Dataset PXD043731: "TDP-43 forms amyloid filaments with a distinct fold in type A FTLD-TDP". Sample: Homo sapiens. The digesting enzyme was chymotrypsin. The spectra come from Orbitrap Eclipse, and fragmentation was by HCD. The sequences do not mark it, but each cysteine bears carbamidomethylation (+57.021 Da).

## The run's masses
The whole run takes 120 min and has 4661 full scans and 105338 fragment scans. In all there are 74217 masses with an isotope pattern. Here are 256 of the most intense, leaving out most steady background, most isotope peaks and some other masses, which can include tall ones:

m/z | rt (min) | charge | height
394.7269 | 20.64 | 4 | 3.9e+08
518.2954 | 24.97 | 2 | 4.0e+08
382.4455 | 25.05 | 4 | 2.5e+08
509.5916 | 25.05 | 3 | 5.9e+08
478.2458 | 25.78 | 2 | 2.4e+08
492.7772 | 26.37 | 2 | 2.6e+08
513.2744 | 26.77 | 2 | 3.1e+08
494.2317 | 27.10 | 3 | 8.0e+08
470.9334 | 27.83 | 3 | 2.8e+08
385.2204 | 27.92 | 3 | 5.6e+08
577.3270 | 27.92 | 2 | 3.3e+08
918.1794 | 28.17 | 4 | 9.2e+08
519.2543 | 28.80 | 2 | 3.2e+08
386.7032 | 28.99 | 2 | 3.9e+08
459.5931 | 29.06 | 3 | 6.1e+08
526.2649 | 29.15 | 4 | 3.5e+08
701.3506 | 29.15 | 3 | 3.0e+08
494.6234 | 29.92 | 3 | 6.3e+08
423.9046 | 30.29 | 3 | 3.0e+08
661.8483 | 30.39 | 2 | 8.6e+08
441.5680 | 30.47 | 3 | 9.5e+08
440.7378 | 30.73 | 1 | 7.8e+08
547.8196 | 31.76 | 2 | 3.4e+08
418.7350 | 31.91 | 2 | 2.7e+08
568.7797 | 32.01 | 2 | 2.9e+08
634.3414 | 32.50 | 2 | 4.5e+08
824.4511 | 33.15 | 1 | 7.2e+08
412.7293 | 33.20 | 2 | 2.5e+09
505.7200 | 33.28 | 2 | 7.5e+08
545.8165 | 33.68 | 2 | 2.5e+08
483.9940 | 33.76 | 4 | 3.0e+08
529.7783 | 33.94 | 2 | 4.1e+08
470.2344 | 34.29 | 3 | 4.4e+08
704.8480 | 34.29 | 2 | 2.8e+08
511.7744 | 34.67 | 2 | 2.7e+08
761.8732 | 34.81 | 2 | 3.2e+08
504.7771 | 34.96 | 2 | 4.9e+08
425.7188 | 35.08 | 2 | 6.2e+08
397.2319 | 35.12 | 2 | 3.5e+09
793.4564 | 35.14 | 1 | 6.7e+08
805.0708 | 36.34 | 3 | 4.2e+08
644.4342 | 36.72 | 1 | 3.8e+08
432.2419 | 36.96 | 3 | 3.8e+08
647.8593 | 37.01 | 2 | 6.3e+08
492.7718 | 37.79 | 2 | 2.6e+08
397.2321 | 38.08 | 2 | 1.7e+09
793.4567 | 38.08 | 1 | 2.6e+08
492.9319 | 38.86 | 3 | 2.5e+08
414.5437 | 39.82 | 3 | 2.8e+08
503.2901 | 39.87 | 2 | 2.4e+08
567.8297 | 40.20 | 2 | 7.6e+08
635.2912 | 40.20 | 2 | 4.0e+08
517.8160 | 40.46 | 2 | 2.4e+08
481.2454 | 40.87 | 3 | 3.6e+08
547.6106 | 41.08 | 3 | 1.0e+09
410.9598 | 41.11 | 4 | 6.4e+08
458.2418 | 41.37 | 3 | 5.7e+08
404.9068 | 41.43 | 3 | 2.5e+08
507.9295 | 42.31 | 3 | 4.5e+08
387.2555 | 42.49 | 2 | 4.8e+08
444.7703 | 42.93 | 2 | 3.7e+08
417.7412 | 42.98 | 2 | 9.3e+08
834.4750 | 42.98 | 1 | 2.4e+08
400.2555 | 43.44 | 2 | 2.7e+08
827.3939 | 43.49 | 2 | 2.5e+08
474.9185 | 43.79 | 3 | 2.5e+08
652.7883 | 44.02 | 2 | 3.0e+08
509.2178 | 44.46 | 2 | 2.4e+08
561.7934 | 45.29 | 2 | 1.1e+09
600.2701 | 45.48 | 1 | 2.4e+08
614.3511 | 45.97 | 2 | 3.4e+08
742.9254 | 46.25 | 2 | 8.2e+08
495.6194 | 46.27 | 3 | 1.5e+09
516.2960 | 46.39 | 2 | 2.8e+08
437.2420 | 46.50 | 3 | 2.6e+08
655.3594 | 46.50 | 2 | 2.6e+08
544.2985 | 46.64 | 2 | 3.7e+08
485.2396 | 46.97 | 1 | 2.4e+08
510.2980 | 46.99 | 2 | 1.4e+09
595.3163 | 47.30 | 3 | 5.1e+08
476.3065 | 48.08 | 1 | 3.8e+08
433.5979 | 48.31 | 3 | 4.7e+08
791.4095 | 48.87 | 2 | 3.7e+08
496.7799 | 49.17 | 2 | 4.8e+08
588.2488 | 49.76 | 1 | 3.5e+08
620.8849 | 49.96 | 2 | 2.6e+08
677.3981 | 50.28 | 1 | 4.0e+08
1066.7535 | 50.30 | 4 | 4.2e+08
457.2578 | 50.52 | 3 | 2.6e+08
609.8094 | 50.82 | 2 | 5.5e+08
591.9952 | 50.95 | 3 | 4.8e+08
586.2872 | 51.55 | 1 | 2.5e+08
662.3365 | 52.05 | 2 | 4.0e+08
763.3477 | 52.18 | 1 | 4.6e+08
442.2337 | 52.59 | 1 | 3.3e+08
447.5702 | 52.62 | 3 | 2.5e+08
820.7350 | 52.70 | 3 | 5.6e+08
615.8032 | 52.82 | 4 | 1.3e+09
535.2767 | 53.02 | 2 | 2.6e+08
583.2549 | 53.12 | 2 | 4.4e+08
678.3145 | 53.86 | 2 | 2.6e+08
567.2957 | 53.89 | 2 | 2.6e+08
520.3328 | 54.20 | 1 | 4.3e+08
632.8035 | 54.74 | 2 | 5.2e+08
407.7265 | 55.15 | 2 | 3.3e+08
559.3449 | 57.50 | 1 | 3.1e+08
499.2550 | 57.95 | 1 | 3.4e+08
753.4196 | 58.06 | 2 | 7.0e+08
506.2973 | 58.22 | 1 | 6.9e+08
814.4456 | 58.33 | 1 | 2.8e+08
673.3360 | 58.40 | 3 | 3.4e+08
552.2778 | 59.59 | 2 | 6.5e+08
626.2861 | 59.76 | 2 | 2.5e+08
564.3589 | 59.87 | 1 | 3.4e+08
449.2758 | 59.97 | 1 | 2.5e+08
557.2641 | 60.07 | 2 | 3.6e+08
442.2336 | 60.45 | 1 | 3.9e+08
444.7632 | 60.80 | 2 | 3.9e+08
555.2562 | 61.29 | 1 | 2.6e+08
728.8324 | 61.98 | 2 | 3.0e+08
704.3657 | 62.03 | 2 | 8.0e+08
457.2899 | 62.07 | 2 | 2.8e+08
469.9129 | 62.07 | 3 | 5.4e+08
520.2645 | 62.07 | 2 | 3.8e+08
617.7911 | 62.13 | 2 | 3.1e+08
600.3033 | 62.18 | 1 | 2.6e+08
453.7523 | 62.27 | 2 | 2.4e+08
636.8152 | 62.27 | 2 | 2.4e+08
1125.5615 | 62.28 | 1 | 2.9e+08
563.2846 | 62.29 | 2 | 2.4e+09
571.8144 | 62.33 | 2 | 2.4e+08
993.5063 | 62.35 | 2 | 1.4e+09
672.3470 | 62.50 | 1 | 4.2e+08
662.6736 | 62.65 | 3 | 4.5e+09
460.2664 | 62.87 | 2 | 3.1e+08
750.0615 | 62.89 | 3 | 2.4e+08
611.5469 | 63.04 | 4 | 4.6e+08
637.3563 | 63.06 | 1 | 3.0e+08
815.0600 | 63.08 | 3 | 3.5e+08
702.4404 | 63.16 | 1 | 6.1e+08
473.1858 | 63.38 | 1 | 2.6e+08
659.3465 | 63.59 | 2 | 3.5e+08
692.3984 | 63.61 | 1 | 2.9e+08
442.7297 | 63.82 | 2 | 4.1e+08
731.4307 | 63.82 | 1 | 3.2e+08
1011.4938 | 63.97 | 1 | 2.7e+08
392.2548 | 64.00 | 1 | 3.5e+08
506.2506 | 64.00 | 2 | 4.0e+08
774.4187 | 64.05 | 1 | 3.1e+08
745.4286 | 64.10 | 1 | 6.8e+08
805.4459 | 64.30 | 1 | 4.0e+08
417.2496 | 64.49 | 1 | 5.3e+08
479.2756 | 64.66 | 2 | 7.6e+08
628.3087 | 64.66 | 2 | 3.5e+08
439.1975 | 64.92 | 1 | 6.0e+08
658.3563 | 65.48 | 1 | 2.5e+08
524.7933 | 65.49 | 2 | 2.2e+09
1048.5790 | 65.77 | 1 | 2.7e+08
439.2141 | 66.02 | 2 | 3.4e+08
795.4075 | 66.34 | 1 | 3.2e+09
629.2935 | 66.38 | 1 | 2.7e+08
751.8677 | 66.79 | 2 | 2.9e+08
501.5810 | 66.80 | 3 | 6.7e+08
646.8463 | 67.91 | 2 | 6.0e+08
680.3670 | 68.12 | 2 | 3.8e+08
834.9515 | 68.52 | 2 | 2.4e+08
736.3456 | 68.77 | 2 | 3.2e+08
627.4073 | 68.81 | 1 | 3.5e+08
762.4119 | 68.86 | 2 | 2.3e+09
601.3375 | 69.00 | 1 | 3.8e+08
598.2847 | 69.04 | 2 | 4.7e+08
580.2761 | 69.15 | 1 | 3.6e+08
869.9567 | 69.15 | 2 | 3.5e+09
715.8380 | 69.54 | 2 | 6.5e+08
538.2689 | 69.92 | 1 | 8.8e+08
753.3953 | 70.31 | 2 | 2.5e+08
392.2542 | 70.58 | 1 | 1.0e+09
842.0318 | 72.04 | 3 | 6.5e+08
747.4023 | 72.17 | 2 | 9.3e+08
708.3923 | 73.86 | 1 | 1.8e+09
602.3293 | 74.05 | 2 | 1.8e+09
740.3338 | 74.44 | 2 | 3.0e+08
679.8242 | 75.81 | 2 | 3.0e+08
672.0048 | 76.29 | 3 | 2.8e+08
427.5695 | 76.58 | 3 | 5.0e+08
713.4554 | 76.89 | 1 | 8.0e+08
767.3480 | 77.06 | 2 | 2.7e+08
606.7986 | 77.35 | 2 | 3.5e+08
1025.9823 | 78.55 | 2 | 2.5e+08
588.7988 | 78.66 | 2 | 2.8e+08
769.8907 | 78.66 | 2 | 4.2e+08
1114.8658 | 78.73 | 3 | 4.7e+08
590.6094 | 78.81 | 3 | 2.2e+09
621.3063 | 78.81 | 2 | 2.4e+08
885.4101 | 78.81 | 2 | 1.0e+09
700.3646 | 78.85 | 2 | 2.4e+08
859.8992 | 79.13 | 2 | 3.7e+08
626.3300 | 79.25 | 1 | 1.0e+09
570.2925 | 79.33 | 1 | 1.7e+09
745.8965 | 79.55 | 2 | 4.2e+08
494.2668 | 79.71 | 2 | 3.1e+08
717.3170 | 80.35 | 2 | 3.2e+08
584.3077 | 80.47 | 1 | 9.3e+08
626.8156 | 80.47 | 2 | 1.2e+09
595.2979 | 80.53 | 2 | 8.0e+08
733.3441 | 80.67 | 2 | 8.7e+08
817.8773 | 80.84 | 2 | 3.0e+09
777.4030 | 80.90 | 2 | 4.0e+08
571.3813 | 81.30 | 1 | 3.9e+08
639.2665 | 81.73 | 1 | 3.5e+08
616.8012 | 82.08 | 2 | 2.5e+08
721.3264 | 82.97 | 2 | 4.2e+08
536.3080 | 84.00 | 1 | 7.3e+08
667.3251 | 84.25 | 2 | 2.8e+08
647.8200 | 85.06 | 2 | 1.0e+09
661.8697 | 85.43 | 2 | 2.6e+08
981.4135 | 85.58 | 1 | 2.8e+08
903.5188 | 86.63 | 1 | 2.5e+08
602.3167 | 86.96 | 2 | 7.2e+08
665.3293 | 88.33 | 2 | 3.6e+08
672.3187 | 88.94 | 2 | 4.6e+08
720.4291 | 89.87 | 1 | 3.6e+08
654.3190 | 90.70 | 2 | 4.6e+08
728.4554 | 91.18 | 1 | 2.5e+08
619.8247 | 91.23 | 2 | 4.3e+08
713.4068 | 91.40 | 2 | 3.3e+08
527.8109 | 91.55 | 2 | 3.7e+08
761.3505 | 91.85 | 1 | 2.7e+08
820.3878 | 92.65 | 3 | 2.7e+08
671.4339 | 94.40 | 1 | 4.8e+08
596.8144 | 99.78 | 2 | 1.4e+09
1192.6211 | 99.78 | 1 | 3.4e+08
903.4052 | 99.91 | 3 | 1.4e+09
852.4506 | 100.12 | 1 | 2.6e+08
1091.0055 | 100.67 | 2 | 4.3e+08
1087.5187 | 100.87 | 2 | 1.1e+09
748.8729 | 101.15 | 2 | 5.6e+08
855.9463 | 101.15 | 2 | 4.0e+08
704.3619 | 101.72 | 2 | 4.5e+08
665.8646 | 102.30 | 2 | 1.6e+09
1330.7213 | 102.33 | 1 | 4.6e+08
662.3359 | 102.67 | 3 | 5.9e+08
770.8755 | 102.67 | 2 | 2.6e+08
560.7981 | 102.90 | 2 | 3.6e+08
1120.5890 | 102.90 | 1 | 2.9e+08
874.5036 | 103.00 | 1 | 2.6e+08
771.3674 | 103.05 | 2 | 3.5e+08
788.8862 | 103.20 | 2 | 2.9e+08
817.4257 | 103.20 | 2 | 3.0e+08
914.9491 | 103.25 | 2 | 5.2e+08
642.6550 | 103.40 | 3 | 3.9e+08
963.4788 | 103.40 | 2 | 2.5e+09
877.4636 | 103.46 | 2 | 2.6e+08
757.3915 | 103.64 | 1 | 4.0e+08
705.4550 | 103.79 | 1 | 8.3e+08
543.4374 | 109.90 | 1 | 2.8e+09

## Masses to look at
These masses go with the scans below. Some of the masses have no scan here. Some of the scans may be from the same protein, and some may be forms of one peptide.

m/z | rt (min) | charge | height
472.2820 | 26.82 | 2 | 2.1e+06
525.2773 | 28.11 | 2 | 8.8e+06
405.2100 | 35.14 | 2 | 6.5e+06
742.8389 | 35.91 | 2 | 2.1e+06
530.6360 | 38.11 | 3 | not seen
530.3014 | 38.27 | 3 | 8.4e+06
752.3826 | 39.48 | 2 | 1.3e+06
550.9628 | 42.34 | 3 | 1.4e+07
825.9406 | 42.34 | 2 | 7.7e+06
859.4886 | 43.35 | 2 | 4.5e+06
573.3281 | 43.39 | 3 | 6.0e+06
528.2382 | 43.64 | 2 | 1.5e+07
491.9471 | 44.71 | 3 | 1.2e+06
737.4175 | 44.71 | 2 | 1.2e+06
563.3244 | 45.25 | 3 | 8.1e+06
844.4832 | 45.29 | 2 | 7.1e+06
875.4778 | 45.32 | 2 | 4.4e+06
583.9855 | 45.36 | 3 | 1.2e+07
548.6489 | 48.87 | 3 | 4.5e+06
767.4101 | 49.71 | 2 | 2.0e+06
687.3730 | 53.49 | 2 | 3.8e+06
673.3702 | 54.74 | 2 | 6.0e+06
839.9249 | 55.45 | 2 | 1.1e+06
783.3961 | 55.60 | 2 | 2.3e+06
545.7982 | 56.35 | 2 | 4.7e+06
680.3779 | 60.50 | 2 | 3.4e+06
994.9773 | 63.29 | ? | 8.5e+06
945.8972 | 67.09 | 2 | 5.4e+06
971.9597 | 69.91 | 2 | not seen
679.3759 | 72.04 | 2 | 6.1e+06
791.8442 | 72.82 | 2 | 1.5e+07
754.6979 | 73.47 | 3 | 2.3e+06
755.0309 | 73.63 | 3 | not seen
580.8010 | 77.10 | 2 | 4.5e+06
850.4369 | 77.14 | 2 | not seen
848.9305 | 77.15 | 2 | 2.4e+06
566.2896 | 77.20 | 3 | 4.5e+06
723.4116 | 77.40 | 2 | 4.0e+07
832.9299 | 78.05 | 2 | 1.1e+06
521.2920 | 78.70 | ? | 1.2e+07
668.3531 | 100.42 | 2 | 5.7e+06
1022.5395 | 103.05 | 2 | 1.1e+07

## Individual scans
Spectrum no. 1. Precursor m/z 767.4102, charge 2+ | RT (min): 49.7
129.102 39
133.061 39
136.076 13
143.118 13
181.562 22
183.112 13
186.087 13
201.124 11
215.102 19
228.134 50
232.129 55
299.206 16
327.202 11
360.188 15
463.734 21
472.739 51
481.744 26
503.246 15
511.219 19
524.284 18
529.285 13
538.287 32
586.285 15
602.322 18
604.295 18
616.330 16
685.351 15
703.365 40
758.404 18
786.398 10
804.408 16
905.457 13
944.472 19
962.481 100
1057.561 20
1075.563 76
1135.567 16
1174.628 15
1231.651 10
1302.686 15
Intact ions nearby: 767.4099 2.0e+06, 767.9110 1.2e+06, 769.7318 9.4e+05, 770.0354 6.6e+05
Ions assigned: y1 at 133.06, int TV-18 at 183.11, int TV at 201.12, y2-17 at 215.10, int VGA at 228.13, y2 at 232.13, int GLVG at 327.20, y4 at 360.19, b10-18^2 at 472.74, b10^2 at 481.74, b5 at 503.25, b11-18^2 at 529.29, b11^2 at 538.29, b6-18 at 586.29, b6 at 604.30, b13^2 at 616.33, b7-18 at 685.35, b7 at 703.37, parent-18^2 at 758.40, b8-18 at 786.40, b8 at 804.41, b9 at 905.46, b10-18 at 944.47, b10 at 962.48, b11-18 at 1057.56, b11 at 1075.56, b12 at 1174.63, b13 at 1231.65, b14 at 1302.69
First choice: TGTKDTVTTGLVGAVN
Match confidence: 99%
Protein: Perilipin-4 (PLIN4, Q96Q06)

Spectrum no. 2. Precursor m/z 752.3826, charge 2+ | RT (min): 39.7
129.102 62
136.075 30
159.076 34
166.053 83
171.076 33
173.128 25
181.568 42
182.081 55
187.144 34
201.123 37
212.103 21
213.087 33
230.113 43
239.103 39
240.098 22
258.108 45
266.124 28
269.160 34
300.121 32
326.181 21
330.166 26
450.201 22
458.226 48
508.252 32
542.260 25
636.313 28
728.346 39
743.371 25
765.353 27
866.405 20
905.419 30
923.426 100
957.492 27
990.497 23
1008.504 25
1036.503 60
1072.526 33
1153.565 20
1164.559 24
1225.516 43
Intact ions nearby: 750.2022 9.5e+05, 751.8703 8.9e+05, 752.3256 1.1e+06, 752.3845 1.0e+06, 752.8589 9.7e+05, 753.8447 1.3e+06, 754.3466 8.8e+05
Ions assigned: b2 at 159.08, b3-18 at 212.10, b3 at 230.11, b12-17^2 at 542.26, parent-18^2 at 743.37, y10 at 990.50, y11-17 at 1072.53
First choice: TGAANVAKGAMQTGLN
Match confidence: 30%
Protein: Perilipin-4 (PLIN4, Q96Q06), if the peptide is right

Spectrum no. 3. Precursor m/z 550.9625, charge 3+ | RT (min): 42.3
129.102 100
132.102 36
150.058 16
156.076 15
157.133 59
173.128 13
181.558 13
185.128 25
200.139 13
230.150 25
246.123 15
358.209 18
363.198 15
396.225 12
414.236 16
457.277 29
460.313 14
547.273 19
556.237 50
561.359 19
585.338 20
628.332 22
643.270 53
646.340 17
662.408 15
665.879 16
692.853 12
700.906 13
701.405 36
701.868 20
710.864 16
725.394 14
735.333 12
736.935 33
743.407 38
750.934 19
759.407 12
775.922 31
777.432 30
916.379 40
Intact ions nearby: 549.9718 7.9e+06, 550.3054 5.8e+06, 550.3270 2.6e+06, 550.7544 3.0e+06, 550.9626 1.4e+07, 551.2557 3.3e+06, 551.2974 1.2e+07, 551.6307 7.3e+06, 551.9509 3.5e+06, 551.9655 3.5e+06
Ions assigned: y1 at 132.10, b2 at 200.14, b4 at 358.21, b8-18^2 at 363.20, b5 at 457.28, y4 at 460.31, y5 at 561.36, b6 at 585.34, y6 at 662.41, b14^2 at 710.86, b8-18 at 725.39, b8 at 743.41, y7 at 777.43
First choice: AKGTVQTGMDTTKTVL
Match confidence: 99%
Protein: Perilipin-4 (PLIN4, Q96Q06)

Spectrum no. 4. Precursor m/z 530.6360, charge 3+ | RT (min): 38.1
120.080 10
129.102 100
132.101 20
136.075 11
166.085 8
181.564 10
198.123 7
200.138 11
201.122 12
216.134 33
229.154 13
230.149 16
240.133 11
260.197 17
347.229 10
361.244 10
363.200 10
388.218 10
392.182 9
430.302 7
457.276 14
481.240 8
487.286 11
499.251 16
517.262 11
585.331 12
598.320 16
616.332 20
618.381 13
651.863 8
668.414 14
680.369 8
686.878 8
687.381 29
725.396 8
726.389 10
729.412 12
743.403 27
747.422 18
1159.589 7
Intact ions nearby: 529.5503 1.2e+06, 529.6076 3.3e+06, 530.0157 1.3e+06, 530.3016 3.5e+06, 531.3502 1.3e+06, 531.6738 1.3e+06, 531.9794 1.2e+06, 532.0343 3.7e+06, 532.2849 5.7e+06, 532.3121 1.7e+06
Ions assigned: b3-18^2 at 120.08, y1 at 132.10, b2 at 200.14, b3-17 at 240.13, b8-18^2 at 363.20, int TSKA at 388.22, y4 at 430.30, b5 at 457.28, b6 at 585.33, y6 at 618.38, b8-18 at 725.40, b8 at 743.40, y7 at 747.42, b12 at 1159.59
First choice: AKGTVQTGVETSKAVL via the M+1 peak
Match confidence: 98%
Protein: Perilipin-4 (PLIN4, Q96Q06)

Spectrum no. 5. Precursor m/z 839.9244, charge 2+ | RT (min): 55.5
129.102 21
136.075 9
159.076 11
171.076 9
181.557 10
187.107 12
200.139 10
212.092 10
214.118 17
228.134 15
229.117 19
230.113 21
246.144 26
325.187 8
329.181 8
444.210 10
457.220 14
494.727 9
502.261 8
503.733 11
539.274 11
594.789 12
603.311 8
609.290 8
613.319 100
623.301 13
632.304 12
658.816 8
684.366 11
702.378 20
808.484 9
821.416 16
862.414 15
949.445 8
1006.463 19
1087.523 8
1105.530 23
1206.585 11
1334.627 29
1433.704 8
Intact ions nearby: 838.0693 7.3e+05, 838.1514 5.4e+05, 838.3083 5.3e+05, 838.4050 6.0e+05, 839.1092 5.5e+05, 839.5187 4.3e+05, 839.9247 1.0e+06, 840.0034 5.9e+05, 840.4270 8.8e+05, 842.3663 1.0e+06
Ions assigned: b2 at 159.08, int VN at 214.12, y2-18 at 228.13, y2-17 at 229.12, int TGA at 230.11, y2 at 246.14, int VTGA at 329.18, b10-18^2 at 494.73, b5 at 502.26, b10^2 at 503.73, b12-18^2 at 594.79, b6 at 603.31, b13-18^2 at 623.30, b13^2 at 632.30, b14-18^2 at 658.82, b7-18 at 684.37, b7 at 702.38, b8 at 862.41, b9 at 949.45, b10 at 1006.46, b11-18 at 1087.52, b11 at 1105.53, b12 at 1206.59, b14 at 1334.63, b15 at 1433.70
First choice: TGTKNTVCSGVTGAVNL
Match confidence: 99%
Protein: Perilipin-4 (PLIN4, Q96Q06)

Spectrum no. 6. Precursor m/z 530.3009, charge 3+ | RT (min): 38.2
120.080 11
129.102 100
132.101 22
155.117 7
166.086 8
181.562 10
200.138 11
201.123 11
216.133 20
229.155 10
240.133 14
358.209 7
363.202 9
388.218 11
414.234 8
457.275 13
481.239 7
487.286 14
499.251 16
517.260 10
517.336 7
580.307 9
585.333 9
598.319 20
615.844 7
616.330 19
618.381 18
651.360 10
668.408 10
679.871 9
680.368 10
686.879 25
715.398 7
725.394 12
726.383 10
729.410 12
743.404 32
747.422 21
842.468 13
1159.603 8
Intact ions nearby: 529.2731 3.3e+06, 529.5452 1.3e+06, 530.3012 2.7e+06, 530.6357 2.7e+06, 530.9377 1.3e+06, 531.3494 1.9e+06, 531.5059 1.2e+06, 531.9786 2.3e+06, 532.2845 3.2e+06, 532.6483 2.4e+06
Ions assigned: b3-18^2 at 120.08, y1 at 132.10, b2 at 200.14, int TV at 201.12, int SK at 216.13, b3-17 at 240.13, b4 at 358.21, b8-18^2 at 363.20, int TSKA at 388.22, b5 at 457.28, y5 at 517.34, b12^2 at 580.31, b6 at 585.33, y6 at 618.38, b14^2 at 679.87, b14^2 isotope at 680.37, y14-17^2 at 686.88, b8-18 at 725.39, b8-17 at 726.38, b15^2 at 729.41, b8 at 743.40, y7 at 747.42, b9 at 842.47, b12 at 1159.60
First choice: AKGTVQTGVETSKAVL
Match confidence: 98%
Protein: Perilipin-4 (PLIN4, Q96Q06)

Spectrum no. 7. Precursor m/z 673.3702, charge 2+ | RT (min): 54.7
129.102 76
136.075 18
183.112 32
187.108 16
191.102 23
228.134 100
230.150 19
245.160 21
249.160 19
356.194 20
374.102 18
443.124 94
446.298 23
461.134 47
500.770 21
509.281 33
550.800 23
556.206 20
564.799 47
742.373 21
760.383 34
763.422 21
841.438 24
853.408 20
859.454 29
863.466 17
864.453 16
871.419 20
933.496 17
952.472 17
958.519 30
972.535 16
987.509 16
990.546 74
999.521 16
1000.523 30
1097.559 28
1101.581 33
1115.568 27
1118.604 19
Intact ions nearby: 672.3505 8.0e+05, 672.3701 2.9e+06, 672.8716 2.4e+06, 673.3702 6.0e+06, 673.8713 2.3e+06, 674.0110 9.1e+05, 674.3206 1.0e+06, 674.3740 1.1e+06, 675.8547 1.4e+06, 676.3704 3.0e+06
Ions assigned: b3 at 228.13, b4 at 356.19, y4 at 446.30, y11-18^2 at 550.80, y7 at 763.42, y10-18 at 972.54, y10 at 990.55, b12-18 at 1097.56, y11-17 at 1101.58, b12 at 1115.57, y11 at 1118.60
First choice: GAVQGGLDTTKSVL
Match confidence: 90%
Protein: Perilipin-4 (PLIN4, Q96Q06)

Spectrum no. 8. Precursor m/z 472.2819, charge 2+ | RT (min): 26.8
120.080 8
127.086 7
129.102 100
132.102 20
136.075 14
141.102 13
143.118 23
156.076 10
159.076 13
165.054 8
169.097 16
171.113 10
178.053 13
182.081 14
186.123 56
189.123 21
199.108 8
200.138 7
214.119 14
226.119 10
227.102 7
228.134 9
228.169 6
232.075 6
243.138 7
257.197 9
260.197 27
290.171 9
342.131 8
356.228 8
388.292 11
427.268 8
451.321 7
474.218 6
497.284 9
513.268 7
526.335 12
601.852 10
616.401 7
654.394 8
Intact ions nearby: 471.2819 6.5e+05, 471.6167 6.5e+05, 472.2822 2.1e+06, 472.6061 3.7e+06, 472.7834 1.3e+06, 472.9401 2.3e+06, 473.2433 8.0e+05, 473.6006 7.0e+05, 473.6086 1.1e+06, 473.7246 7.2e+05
Ions assigned: y1 at 132.10, a2 at 143.12, b2 at 171.11, y2 at 189.12, int GAV at 228.13, y3 at 290.17, b4 at 356.23, b5 at 427.27, b6 at 526.34, b7 at 654.39
First choice: VAKGAVQTGL
Match confidence: 99%
Protein: Perilipin-4 (PLIN4, Q96Q06)

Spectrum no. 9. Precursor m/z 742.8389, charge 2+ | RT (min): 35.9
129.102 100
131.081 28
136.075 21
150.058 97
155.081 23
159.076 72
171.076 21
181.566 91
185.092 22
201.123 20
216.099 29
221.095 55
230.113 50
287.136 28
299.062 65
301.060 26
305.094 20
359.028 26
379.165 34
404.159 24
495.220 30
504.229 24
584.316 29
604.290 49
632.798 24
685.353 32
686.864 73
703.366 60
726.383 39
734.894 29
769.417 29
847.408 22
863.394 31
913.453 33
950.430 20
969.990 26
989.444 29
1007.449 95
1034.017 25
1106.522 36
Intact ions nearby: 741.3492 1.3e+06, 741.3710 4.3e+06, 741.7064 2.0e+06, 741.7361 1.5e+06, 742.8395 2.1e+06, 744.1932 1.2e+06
Ions assigned: a2 at 131.08, y1 at 150.06, b2 at 159.08, int TV at 201.12, y2 at 221.10, int TGA at 230.11, int CSG at 305.09, y4 at 379.17, int VCSG at 404.16, b10-18^2 at 495.22, b10^2 at 504.23, b6 at 604.29, b13^2 at 632.80, b7-18 at 685.35, b7 at 703.37, b8 at 863.39, b9 at 950.43, b10-18 at 989.44, b10 at 1007.45, b11 at 1106.52
First choice: TGTKDTVCSGVTGAM
Match confidence: 99%
Protein: Perilipin-4 (PLIN4, Q96Q06)

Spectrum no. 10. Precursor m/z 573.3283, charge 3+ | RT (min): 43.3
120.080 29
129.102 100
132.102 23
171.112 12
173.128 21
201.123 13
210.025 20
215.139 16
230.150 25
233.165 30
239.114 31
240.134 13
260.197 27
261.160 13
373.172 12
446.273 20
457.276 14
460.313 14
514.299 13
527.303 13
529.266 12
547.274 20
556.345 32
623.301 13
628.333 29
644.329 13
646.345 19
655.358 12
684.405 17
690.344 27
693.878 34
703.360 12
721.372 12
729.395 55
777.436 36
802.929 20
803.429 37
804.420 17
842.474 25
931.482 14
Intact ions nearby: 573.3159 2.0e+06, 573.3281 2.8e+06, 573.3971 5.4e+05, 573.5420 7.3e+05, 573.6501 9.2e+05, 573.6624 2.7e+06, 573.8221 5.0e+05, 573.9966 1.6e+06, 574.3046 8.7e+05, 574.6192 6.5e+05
Ions assigned: y1 at 132.10, b2 at 171.11, int TGVD at 373.17, b5 at 457.28, y4 at 460.31, b6 at 556.35, b7 at 684.41, b14^2 at 693.88, y7 at 777.44, b9 at 842.47
First choice: VAKGTVQTGVDTTKTVL
Match confidence: 99%
Protein: Perilipin-4 (PLIN4, Q96Q06)

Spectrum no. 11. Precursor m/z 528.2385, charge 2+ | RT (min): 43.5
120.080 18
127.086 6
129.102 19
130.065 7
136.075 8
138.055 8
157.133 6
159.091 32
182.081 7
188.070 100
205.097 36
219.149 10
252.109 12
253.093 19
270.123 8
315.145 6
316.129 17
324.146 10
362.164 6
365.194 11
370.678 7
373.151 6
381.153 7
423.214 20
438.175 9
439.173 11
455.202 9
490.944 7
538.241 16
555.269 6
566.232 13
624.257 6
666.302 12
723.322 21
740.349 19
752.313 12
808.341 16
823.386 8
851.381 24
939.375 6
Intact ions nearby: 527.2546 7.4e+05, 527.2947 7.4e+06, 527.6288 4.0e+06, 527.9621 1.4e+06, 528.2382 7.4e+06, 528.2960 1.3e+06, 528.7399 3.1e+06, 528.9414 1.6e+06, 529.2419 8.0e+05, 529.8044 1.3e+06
Ions assigned: Imm-W at 159.09, y1 at 205.10, y2-18 at 315.15, y2-17 at 316.13, b6^2 at 362.16, y3-17 at 373.15, int HDQ at 381.15, b3 at 423.21, int HDQG at 438.18, int WHD at 439.17, b4 at 538.24, b5 at 666.30, b6 at 723.32, y6-18 at 752.31, a7 at 823.39, b7 at 851.38, y7-17 at 939.38
First choice: VWHDQGQW
Match confidence: 99%
Protein: Brevican core protein (BCAN, Q96GW7)

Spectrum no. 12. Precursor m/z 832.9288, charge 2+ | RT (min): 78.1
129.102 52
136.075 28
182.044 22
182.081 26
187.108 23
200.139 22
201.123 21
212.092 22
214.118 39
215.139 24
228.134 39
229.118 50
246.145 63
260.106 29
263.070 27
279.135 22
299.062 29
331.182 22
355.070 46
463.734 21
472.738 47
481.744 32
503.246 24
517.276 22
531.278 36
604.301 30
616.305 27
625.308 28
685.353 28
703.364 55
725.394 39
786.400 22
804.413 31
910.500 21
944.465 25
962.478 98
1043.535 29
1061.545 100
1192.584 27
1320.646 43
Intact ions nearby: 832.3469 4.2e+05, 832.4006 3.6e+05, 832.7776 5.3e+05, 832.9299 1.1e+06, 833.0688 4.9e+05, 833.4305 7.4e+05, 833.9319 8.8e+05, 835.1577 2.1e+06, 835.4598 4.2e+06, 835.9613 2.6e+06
Ions assigned: int TV at 201.12, int VN at 214.12, y2-18 at 228.13, y2-17 at 229.12, y2 at 246.15, int MGA at 260.11, b10-18^2 at 472.74, b10^2 at 481.74, b5 at 503.25, b11^2 at 531.28, b6 at 604.30, b13-18^2 at 616.31, b13^2 at 625.31, b7-18 at 685.35, b7 at 703.36, b8-18 at 786.40, b8 at 804.41, b10-18 at 944.47, b10 at 962.48, b11-18 at 1043.54, b11 at 1061.55, b12 at 1192.58, b14 at 1320.65
First choice: TGTKDTVTTGVMGAVNL
Match confidence: 99%
Protein: Perilipin-4 (PLIN4, Q96Q06)

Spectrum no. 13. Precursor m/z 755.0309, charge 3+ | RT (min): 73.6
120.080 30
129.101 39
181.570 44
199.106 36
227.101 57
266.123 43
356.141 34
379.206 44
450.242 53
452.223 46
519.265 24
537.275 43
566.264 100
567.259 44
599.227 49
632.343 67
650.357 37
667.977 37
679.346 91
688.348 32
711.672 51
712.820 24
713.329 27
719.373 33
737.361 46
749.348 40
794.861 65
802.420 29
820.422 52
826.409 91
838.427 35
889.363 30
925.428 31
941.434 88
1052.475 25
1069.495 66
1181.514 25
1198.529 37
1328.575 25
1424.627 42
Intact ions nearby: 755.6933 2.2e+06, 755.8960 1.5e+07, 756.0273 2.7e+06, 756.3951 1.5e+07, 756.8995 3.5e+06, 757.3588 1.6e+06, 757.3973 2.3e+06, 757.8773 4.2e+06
Ions assigned: Imm-F at 120.08, int TP at 199.11, int PE at 227.10, b3 at 266.12, int PEE at 356.14, b4 at 379.21, b5 at 450.24, y3 at 452.22, b6-18 at 519.27, b6 at 537.28, y4 at 566.26, int PEEQD at 599.23, b7-18 at 632.34, b7 at 650.36, y5 at 679.35, y11^2 at 712.82, b8-18 at 719.37, b9-18 at 820.42, y6 at 826.41, b9 at 838.43, y7 at 941.43, y8-17 at 1052.48, y8 at 1069.50, y9-17 at 1181.51, y9 at 1198.53, y11 at 1424.63
First choice: GAHLASISTPEEQDFINNRY via the M+1 peak
Match confidence: 99%
Protein: Brevican core protein (BCAN, Q96GW7)

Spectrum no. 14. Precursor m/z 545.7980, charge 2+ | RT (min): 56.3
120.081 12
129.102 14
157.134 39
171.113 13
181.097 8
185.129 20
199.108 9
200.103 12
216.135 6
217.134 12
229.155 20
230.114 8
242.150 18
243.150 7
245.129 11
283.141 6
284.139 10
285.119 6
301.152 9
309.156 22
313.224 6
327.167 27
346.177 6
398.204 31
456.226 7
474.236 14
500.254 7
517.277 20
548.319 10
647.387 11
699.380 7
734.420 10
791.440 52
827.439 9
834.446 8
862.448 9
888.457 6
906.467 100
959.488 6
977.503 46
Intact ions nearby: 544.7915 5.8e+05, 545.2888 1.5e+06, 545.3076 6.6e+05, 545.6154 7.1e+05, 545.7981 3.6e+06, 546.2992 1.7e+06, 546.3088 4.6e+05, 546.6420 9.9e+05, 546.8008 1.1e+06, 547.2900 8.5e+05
Ions assigned: a2 at 157.13, b2 at 185.13, y2 at 229.16, y4 at 548.32, y5 at 647.39, b7 at 699.38, y6 at 734.42, y7 at 791.44, a8 at 834.45, b8 at 862.45, y8-18 at 888.46, y8 at 906.47, b9 at 959.49, y9 at 977.50
First choice: LADGSVRYPI
Match confidence: 99%
Protein: Brevican core protein (BCAN, Q96GW7) (or a close relative)

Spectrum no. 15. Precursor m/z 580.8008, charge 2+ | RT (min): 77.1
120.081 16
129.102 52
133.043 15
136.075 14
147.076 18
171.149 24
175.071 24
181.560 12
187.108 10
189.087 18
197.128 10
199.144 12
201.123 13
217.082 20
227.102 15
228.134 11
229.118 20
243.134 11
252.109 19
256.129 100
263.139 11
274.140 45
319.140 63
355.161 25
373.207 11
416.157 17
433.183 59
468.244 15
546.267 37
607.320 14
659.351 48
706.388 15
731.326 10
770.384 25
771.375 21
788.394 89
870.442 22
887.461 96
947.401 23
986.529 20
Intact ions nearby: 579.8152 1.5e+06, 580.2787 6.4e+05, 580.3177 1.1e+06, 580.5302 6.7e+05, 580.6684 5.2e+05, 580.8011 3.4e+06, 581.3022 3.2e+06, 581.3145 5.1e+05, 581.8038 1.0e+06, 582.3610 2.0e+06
Ions assigned: Imm-Y at 136.08, a2 at 147.08, int VV-28 at 171.15, b2 at 175.07, int SV at 187.11, int VV at 199.14, int VE-28 at 201.12, int IN at 228.13, int VE at 229.12, int EL at 243.13, int NH at 252.11, b3-18 at 256.13, b3 at 274.14, y2 at 319.14, b4 at 373.21, y3-17 at 416.16, y3 at 433.18, y4 at 546.27, y5 at 659.35, y6-18 at 770.38, y6 at 788.39, y7-17 at 870.44, y7 at 887.46, y8 at 986.53
First choice: SSVVELINHY
Match confidence: 99%
Protein: Phosphatidylinositol 3-kinase regulatory subunit alpha (PIK3R1, P27986)

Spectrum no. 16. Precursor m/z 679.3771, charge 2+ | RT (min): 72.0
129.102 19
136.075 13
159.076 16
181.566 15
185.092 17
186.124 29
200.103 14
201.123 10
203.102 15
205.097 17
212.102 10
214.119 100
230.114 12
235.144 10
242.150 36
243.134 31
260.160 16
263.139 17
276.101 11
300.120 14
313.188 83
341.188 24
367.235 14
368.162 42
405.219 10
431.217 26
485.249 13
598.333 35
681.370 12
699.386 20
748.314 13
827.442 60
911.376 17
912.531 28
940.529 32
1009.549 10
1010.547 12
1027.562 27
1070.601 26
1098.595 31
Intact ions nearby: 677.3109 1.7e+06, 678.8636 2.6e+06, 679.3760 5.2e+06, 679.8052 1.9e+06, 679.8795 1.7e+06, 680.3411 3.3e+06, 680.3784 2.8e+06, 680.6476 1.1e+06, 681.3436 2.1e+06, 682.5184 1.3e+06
Ions assigned: y2-18 at 242.15, y2-17 at 243.13, y2 at 260.16, y3-18 at 313.19, b6-18^2 at 341.19, b7-18^2 at 405.22, b4 at 485.25, b5 at 598.33, b6-18 at 681.37, b6 at 699.39, b7 at 827.44, a8 at 912.53, b8 at 940.53, b9-18 at 1009.55, b9-18 isotope at 1010.55, b9 at 1027.56, a10 at 1070.60, b10 at 1098.60
First choice: RVDNITQISAQL
Match confidence: 99%
Protein: RIMS-binding protein 2 (RIMBP2, O15034)

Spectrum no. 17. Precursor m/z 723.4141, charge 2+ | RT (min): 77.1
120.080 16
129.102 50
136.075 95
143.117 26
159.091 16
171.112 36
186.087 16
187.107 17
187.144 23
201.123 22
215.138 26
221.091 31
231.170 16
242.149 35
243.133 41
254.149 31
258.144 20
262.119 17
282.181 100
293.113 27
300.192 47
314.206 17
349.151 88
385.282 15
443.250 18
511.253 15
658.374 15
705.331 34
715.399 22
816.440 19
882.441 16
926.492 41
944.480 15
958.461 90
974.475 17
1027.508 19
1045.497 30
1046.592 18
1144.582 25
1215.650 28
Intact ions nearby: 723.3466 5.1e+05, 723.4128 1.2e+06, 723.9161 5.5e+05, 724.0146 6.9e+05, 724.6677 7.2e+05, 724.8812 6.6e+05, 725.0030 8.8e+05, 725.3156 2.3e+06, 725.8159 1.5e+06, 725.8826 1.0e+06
Ions assigned: no assignments
First choice: unassigned

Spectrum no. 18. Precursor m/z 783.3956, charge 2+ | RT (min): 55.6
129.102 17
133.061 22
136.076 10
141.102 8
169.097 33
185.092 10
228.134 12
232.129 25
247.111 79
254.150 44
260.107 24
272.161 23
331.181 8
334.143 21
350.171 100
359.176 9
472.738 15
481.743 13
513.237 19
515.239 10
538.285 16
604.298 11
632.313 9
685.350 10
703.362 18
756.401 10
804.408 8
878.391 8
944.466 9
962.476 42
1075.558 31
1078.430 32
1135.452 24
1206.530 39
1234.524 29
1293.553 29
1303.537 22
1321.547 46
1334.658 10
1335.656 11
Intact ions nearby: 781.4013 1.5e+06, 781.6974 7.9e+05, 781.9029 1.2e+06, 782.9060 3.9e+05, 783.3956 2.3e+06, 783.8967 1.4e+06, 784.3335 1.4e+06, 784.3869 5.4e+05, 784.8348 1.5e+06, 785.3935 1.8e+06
Ions assigned: y1 at 133.06, int GAV at 228.13, y2 at 232.13, int TGL-18 at 254.15, int MGA at 260.11, int TGL at 272.16, int GLMG at 359.18, b10-18^2 at 472.74, b10^2 at 481.74, b11^2 at 538.29, b6 at 604.30, b13^2 at 632.31, b7-18 at 685.35, b7 at 703.36, b8 at 804.41, b10-18 at 944.47, b10 at 962.48, b11 at 1075.56, b14 at 1334.66, b14 isotope at 1335.66
First choice: TGTKDTVTTGLMGAVN
Match confidence: 99%
Protein: Perilipin-4 (PLIN4, Q96Q06)

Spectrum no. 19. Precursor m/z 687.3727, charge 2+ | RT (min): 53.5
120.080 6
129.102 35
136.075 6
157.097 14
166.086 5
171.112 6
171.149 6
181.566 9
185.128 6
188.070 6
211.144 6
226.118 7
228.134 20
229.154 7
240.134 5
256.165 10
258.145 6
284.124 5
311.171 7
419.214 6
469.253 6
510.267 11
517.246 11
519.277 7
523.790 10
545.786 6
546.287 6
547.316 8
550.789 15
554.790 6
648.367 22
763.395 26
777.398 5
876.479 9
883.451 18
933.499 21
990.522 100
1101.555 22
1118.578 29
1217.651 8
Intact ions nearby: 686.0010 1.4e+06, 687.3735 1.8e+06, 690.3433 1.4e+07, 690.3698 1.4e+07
Ions assigned: a2 at 129.10, b2 at 157.10, int GL at 171.11, y2-18 at 185.13, int VQ at 228.13, b3 at 256.17, y5 at 547.32, y11-18^2 at 550.79, y6 at 648.37, y7 at 763.40, y8 at 876.48, y9 at 933.50, y10 at 990.52, y11-17 at 1101.56, y11 at 1118.58, y12 at 1217.65
First choice: GVVQGGLDTTRSAL
Match confidence: 99%
Protein: Perilipin-4 (PLIN4, Q96Q06)

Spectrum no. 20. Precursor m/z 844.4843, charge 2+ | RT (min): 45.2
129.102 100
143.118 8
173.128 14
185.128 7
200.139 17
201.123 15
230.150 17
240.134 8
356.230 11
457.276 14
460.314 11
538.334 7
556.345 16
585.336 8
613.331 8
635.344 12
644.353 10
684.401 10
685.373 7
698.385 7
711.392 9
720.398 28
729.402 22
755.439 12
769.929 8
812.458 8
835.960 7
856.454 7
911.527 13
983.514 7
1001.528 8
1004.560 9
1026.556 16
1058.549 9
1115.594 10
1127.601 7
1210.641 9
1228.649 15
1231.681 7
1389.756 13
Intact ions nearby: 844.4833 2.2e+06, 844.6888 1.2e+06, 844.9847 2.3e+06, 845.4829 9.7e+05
Ions assigned: a2 at 143.12, int TV-28 at 173.13, int AK at 200.14, int TV at 201.12, int TK at 230.15, b4 at 356.23, b5 at 457.28, y4 at 460.31, b6-18 at 538.33, b6 at 556.35, b7 at 684.40, b15-18^2 at 720.40, b15^2 at 729.40, b8 at 755.44, b16-18^2 at 769.93, b9 at 812.46, parent-17^2 at 835.96, b10 at 911.53, y10 at 1004.56, b11 at 1026.56, y11-17 at 1115.59, b12 at 1127.60, b13-18 at 1210.64, b13 at 1228.65, y12 at 1231.68, y14 at 1389.76
First choice: VAKGTVQAGVDTTKTVL
Match confidence: 99%
Protein: Perilipin-4 (PLIN4, Q96Q06)

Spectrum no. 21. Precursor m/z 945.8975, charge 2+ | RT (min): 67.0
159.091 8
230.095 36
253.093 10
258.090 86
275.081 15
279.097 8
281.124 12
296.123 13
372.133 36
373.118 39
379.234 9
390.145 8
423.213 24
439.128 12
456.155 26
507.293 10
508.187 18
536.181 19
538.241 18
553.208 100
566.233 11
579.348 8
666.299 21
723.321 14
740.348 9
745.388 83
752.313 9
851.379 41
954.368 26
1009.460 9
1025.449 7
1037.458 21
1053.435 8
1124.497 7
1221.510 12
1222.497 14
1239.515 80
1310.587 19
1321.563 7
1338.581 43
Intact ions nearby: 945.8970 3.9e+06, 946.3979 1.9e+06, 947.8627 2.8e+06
Against scan 11, this peptide measures about 835.32 Da heavier. Shared peaks include that scan's b3, b4, b5, b6 and b7.
Ions assigned: Imm-W at 159.09, int PC-28 at 230.10, int HD at 253.09, int PC at 258.09, int CN at 275.08, y2-17 at 279.10, y2 at 296.12, int PCN at 372.13, b3 at 423.21, y3-17 at 439.13, y3 at 456.16, y4-17 at 536.18, b4 at 538.24, y4 at 553.21, b5 at 666.30, b6 at 723.32, b7 at 851.38, a8 at 1009.46, b8 at 1037.46, b9 at 1124.50, b10-18 at 1221.51, b10-17 at 1222.50, b10 at 1239.52, a11 at 1310.59, b11-17 at 1321.56, b11 at 1338.58
First choice: VWHDQGQWSDVPCNY
Match confidence: 99%
Protein: Brevican core protein (BCAN, Q96GW7)

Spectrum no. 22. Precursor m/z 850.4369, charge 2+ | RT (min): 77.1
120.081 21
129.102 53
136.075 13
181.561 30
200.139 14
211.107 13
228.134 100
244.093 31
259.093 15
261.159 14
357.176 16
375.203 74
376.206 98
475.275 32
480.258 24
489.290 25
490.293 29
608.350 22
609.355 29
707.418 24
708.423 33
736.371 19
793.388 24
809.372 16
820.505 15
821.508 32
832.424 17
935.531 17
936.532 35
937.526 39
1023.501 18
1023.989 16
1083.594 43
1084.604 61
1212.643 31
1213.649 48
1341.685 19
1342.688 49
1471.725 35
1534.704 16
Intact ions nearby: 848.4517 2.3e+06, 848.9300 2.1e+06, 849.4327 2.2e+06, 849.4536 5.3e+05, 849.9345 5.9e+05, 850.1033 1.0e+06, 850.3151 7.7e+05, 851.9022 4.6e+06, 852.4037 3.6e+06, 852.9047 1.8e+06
Ions assigned: Imm-F at 120.08, Imm-Y at 136.08, a2 at 200.14, b2-17 at 211.11, b2 at 228.13, b3 at 357.18, y4 at 480.26, y5 at 608.35, y5 isotope at 609.36, y6 at 707.42, y6 isotope at 708.42, y7 at 820.51, y7 isotope at 821.51, y8 at 935.53, y8 isotope at 936.53
First choice: LNEEEFDIVKAARY via the M+3 peak
Match confidence: 99%
Protein: RIMS-binding protein 2 (RIMBP2, O15034)

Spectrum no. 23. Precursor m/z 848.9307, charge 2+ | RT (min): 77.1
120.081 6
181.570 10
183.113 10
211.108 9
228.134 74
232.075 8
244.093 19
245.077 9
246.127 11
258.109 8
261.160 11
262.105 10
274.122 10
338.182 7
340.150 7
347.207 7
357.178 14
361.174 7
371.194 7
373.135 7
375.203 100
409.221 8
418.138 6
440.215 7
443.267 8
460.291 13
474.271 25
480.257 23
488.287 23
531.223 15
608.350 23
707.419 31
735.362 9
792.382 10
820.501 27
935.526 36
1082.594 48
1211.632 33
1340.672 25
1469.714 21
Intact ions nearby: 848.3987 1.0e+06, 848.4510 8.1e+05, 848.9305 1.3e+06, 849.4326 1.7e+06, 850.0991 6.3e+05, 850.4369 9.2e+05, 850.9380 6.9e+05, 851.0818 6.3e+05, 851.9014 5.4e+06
Ions assigned: Imm-F at 120.08, b2-17 at 211.11, b2 at 228.13, int NE at 244.09, y2 at 338.18, b3-17 at 340.15, b3 at 357.18, int NEE at 373.14, y3 at 409.22, y4 at 480.26, y5 at 608.35, y6 at 707.42, y12^2 at 735.36, y13^2 at 792.38, y7 at 820.50, y8 at 935.53, y9 at 1082.59, y10 at 1211.63, y11 at 1340.67, y12 at 1469.71
First choice: LNEEEFDIVKAARY
Match confidence: 99%
Protein: RIMS-binding protein 2 (RIMBP2, O15034)

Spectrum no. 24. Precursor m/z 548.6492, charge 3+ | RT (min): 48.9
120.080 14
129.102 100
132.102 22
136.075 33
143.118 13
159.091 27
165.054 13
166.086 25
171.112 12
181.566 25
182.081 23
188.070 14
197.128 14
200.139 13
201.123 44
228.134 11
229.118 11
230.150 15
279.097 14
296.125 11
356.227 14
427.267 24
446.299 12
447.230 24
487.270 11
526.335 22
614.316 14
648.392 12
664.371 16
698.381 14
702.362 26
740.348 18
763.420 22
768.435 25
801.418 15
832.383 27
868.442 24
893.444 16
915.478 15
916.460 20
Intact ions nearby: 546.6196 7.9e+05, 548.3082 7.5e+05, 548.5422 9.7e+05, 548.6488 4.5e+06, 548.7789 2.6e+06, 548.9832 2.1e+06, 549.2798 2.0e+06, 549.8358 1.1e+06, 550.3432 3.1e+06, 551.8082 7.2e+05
Against scan 7, the neutral mass is about 298.20 Da heavier. Shared peaks include scan 7's y4 and y7. Moved by the same mass: scan 7's b3 to 526.34 (b6 here).
Ions assigned: y1 at 132.10, a2 at 143.12, b2 at 171.11, int GAV at 228.13, b4 at 356.23, b5 at 427.27, y4 at 446.30, y10-17^2 at 487.27, b6 at 526.34, y6 at 648.39, y14-18^2 at 664.37, b15-18^2 at 698.38, y7 at 763.42, b9 at 768.44
First choice: VAKGAVQGGLDTTKSVL
Match confidence: 99%
Protein: Perilipin-4 (PLIN4, Q96Q06)

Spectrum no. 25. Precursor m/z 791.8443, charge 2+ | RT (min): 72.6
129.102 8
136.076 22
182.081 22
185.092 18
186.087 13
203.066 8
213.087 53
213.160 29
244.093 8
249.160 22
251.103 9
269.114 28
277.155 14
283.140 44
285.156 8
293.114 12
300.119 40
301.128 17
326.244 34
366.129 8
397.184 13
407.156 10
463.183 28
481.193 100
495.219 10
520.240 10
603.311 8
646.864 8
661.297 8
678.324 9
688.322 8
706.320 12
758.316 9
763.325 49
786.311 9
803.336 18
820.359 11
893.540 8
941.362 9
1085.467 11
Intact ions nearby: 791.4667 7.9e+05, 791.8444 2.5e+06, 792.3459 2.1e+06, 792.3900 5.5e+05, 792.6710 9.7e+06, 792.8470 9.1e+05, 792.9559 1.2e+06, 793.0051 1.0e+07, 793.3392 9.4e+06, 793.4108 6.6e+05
Ions assigned: Imm-Y at 136.08, y1 at 182.08, int PD-28 at 185.09, int GQ at 186.09, int DS at 203.07, int PD at 213.09, int EN at 244.09, a2 at 249.16, y2-18 at 251.10, y2 at 269.11, b2 at 277.16, int PGQ at 283.14, int YE at 293.11, int PDS at 300.12, int NW at 301.13, y3-18 at 366.13, int NPGQ at 397.18, int YEN at 407.16, y4-18 at 463.18, y4 at 481.19, int PGQPD at 495.22, b4 at 520.24, a5 at 678.32, b5 at 706.32, y7 at 763.33, b6-17 at 803.34, b6 at 820.36, b9-17 at 1085.47
First choice: LYENWNPGQPDSY
Match confidence: 99%
Protein: Brevican core protein (BCAN, Q96GW7)

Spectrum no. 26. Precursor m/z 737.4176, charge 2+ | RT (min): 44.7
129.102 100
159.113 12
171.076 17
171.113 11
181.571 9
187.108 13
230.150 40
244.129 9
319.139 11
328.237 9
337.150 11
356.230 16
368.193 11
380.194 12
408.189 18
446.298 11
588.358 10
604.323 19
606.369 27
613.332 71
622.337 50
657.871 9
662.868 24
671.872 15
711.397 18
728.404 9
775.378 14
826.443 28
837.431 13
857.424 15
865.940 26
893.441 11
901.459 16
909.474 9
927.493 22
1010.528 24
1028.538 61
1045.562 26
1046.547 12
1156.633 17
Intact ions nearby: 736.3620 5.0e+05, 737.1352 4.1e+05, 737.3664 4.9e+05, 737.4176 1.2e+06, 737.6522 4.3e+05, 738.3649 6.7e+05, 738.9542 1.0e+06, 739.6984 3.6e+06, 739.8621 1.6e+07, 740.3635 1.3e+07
Ions assigned: int SV-28 at 159.11, int AV at 171.11, int SV at 187.11, int TK at 230.15, a4 at 328.24, b4 at 356.23, y4 at 446.30, b13-18^2 at 613.33, b13^2 at 622.34, b14-18^2 at 662.87, b14^2 at 671.87, b9 at 826.44, b10-18 at 909.47, b10 at 927.49, b11-18 at 1010.53, b11 at 1028.54, b12 at 1156.63
First choice: KGAVQGGLDTTKSVL
Match confidence: 99%
Protein: Perilipin-4 (PLIN4, Q96Q06)

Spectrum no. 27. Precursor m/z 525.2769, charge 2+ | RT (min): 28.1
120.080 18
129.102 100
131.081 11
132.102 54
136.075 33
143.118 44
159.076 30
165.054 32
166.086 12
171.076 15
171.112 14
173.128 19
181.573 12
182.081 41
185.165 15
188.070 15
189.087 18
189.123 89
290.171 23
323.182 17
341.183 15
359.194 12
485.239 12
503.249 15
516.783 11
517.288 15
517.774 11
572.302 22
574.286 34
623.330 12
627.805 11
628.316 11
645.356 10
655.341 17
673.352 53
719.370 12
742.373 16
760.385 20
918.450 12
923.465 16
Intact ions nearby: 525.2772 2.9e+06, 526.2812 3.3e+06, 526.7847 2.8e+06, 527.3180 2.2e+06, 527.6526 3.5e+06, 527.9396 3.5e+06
Ions assigned: a2 at 131.08, y1 at 132.10, b2 at 159.08, int ST-18 at 171.08, y2-18 at 171.11, int ST at 189.09, y2 at 189.12, y3 at 290.17, y4-18 at 359.19, b5-18 at 485.24, b5 at 503.25, b6 at 574.29, a7 at 645.36, b7-18 at 655.34, b7 at 673.35, b8-18 at 742.37, b8 at 760.39, b10 at 918.45
First choice: TGTKDAVSTGL
Match confidence: 99%
Protein: Perilipin-4 (PLIN4, Q96Q06)

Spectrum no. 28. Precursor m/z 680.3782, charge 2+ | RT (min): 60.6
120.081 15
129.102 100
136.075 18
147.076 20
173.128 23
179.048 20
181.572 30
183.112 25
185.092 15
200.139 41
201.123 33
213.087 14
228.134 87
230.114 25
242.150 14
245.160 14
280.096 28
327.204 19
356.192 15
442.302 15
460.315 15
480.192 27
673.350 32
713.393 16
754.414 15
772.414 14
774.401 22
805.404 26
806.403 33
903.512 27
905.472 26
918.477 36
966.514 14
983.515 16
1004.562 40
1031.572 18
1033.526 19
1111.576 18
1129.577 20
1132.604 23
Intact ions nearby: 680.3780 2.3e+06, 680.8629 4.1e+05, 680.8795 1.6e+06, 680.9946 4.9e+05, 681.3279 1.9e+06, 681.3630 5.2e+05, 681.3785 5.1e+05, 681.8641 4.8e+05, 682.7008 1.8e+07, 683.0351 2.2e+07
Ions assigned: a3 at 200.14, b3 at 228.13, b4 at 356.19, y4-18 at 442.30, y4 at 460.32, y9 at 903.51, y10 at 1004.56, b12-18 at 1111.58, b12 at 1129.58
First choice: GAVQTGVDTAKTVL
Match confidence: 45%
Could also be: GAVQGGLDTTKTVL (45%)
Protein: Perilipin-4 (PLIN4, Q96Q06), if the peptide is right

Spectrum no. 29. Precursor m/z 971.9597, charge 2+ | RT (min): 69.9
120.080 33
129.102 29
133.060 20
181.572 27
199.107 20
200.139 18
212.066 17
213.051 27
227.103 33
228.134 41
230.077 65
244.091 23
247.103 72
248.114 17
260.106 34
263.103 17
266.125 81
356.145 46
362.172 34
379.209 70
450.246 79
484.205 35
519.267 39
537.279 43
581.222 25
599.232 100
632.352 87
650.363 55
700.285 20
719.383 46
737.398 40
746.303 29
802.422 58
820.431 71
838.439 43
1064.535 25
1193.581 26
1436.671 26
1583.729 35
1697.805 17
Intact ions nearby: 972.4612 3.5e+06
Ions assigned: Imm-F at 120.08, y1 at 133.06, int TP at 199.11, int IN-28 at 200.14, int PE at 227.10, int IN at 228.13, y2-17 at 230.08, int QD at 244.09, y2 at 247.10, b3-18 at 248.11, int DF at 263.10, b3 at 266.13, int PEE at 356.15, b4 at 379.21, b5 at 450.25, int PEEQ at 484.21, b6-18 at 519.27, b6 at 537.28, int PEEQD at 599.23, b7-18 at 632.35, b7 at 650.36, b8-18 at 719.38, b8 at 737.40, int PEEQDF at 746.30, b9-18 at 820.43, b9 at 838.44, b11 at 1064.54, b12 at 1193.58, b14 at 1436.67, b15 at 1583.73
First choice: GAHLASISTPEEQDFINN
Match confidence: 99%
Protein: Brevican core protein (BCAN, Q96GW7)

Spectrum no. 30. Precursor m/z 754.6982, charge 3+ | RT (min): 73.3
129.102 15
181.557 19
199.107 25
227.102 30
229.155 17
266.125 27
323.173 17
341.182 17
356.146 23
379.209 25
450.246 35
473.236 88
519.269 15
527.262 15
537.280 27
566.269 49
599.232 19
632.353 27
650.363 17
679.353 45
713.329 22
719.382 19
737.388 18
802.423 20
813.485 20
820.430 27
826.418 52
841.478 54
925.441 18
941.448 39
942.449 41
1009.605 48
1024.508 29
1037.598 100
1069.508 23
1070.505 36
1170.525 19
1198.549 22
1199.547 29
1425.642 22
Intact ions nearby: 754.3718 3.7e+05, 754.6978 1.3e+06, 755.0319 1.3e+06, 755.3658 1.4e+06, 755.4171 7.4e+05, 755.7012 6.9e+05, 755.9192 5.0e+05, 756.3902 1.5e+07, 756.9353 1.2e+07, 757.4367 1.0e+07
Against scan 29, this peptide measures about 319.17 Da heavier. The peaks in common include that scan's b3, b4, b5, b6, b7 and b8. Moved by the same mass: that scan's y2 to 566.27 (y4 here).
Ions assigned: int TP at 199.11, int PE at 227.10, b3 at 266.13, int PEE at 356.15, b4 at 379.21, b5 at 450.25, b6-18 at 519.27, b6 at 537.28, y4 at 566.27, int PEEQD at 599.23, b7-18 at 632.35, b7 at 650.36, y5 at 679.35, b8-18 at 719.38, b8 at 737.39, b9-18 at 820.43, y6 at 826.42, y7 at 941.45, y16^2 at 942.45, y8 at 1069.51, y9 at 1198.55, y9 isotope at 1199.55
First choice: GAHLASISTPEEQDFINNRY
Match confidence: 99%
Protein: Brevican core protein (BCAN, Q96GW7)

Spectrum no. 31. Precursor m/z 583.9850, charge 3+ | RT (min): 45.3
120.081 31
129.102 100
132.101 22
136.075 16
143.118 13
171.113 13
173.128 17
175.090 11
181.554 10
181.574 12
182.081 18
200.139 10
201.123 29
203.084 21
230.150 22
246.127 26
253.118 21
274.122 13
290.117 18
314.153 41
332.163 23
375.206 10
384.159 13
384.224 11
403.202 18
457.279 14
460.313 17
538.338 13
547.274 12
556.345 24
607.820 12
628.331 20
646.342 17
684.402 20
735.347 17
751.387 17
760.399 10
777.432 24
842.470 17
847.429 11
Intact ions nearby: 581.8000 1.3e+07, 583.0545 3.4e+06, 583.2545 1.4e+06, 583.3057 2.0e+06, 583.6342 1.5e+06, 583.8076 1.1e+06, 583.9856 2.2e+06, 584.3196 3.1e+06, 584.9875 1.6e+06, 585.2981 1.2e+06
Compared with scan 3, this peptide measures about 99.07 Da heavier. The peaks in common include that scan's y1, y4 and y7. Moved by the same mass, divided by the ion's charge: scan 3's b4 to 457.28 (b5 here), b5 to 556.35 (b6 here), b6 to 684.40 (b7 here), b8 to 842.47 (b9 here), b14^2 to 760.40 (b15^2 here).
Ions assigned: y1 at 132.10, a2 at 143.12, b2 at 171.11, int TGM at 290.12, b8-18^2 at 384.22, b5 at 457.28, y4 at 460.31, b6-18 at 538.34, b6 at 556.35, b7 at 684.40, b15-18^2 at 751.39, b15^2 at 760.40, y7 at 777.43, b9 at 842.47
First choice: VAKGTVQTGMDTTKTVL
Match confidence: 99%
Protein: Perilipin-4 (PLIN4, Q96Q06)

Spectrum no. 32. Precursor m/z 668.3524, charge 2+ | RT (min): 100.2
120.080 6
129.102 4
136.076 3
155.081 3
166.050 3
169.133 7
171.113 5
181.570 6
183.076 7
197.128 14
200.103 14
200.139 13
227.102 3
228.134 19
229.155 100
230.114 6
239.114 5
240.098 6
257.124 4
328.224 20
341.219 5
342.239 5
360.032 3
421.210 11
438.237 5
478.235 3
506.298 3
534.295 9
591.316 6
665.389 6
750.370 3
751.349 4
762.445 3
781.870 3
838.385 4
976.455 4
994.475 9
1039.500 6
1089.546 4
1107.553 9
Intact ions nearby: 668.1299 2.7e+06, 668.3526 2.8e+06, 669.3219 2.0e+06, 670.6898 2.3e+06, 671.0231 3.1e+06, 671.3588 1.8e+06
Ions assigned: int GP at 155.08, b2 at 171.11, int PE at 227.10, y2 at 229.16, y3 at 342.24, int PPPE at 421.21, int PPPEL at 534.30, y6 at 665.39, b8-18 at 750.37, y7 at 762.45, b10-18 at 976.46, b10 at 994.48, b11-18 at 1089.55, b11 at 1107.55
First choice: GLVSCGPPPELPL
Match confidence: 90%
Protein: Brevican core protein (BCAN, Q96GW7)

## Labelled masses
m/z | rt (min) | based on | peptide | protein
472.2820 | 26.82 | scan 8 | VAKGAVQTGL | PLIN4
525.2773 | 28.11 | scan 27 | TGTKDAVSTGL | PLIN4
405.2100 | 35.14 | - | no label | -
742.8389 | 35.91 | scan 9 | TGTKDTVCSGVTGAM | PLIN4
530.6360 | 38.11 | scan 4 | AKGTVQTGVETSKAVL via the M+1 peak | PLIN4
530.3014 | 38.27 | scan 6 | AKGTVQTGVETSKAVL | PLIN4
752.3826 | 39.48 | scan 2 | TGAANVAKGAMQTGLN (only a guess) | PLIN4, if the peptide is right
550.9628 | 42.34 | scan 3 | AKGTVQTGMDTTKTVL | PLIN4
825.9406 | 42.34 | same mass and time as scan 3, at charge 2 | AKGTVQTGMDTTKTVL | PLIN4
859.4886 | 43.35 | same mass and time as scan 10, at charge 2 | VAKGTVQTGVDTTKTVL | PLIN4
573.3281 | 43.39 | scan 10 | VAKGTVQTGVDTTKTVL | PLIN4
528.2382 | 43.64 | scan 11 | VWHDQGQW | BCAN
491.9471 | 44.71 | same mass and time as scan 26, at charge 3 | KGAVQGGLDTTKSVL | PLIN4
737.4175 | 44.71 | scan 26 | KGAVQGGLDTTKSVL | PLIN4
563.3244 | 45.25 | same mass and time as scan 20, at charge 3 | VAKGTVQAGVDTTKTVL | PLIN4
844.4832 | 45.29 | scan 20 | VAKGTVQAGVDTTKTVL | PLIN4
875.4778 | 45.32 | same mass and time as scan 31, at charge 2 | VAKGTVQTGMDTTKTVL | PLIN4
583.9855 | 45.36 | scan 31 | VAKGTVQTGMDTTKTVL | PLIN4
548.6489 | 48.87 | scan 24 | VAKGAVQGGLDTTKSVL | PLIN4
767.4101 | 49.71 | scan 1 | TGTKDTVTTGLVGAVN | PLIN4
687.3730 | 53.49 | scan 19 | GVVQGGLDTTRSAL | PLIN4
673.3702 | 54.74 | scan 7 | GAVQGGLDTTKSVL | PLIN4
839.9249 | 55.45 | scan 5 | TGTKNTVCSGVTGAVNL | PLIN4
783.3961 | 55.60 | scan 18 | TGTKDTVTTGLMGAVN | PLIN4
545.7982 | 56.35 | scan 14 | LADGSVRYPI | BCAN (or a close relative)
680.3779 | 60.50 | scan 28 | GAVQTGVDTAKTVL (only a guess) | PLIN4, if the peptide is right
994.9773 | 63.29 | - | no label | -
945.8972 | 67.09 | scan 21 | VWHDQGQWSDVPCNY | BCAN
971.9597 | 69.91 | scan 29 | GAHLASISTPEEQDFINN | BCAN
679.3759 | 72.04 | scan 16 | RVDNITQISAQL | RIMBP2
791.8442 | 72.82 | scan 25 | LYENWNPGQPDSY | BCAN
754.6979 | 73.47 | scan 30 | GAHLASISTPEEQDFINNRY | BCAN
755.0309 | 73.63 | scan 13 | GAHLASISTPEEQDFINNRY via the M+1 peak | BCAN
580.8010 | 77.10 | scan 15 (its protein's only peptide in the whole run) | SSVVELINHY | PIK3R1 (rests on one peptide)
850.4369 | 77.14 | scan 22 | LNEEEFDIVKAARY via the M+3 peak | RIMBP2
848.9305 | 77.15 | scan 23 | LNEEEFDIVKAARY | RIMBP2
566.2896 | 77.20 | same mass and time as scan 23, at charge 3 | LNEEEFDIVKAARY | RIMBP2
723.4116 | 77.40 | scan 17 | no label | -
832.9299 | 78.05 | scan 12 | TGTKDTVTTGVMGAVNL | PLIN4
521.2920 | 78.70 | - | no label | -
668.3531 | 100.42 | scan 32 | GLVSCGPPPELPL | BCAN
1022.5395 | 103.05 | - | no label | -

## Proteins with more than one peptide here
- Scans 1, 3, 4, 5, 6, 7, 8, 9, 10, 12, 18, 19, 20, 24, 26, 27 and 31: 16 peptides of Perilipin-4 (PLIN4, Q96Q06). These scans cover residues 119-132, 182-242, 265-279, 364-380, 479-495, 512-528, 595-627, 644-653 and 694-709 of its 1371 residues. Scans 2 and 28 may belong here too.
- Scans 11, 13, 14, 21, 25, 29, 30 and 32: 7 peptides of Brevican core protein (BCAN, Q96GW7). These scans cover residues 306-315, 720-739, 765-777, 788-802 and 811-823 of its 911 residues. 1 of the peptides could also come from a close relative.
- Scans 16, 22 and 23: 2 peptides of RIMS-binding protein 2 (RIMBP2, O15034). These scans cover residues 398-409 and 424-437 of its 1052 residues.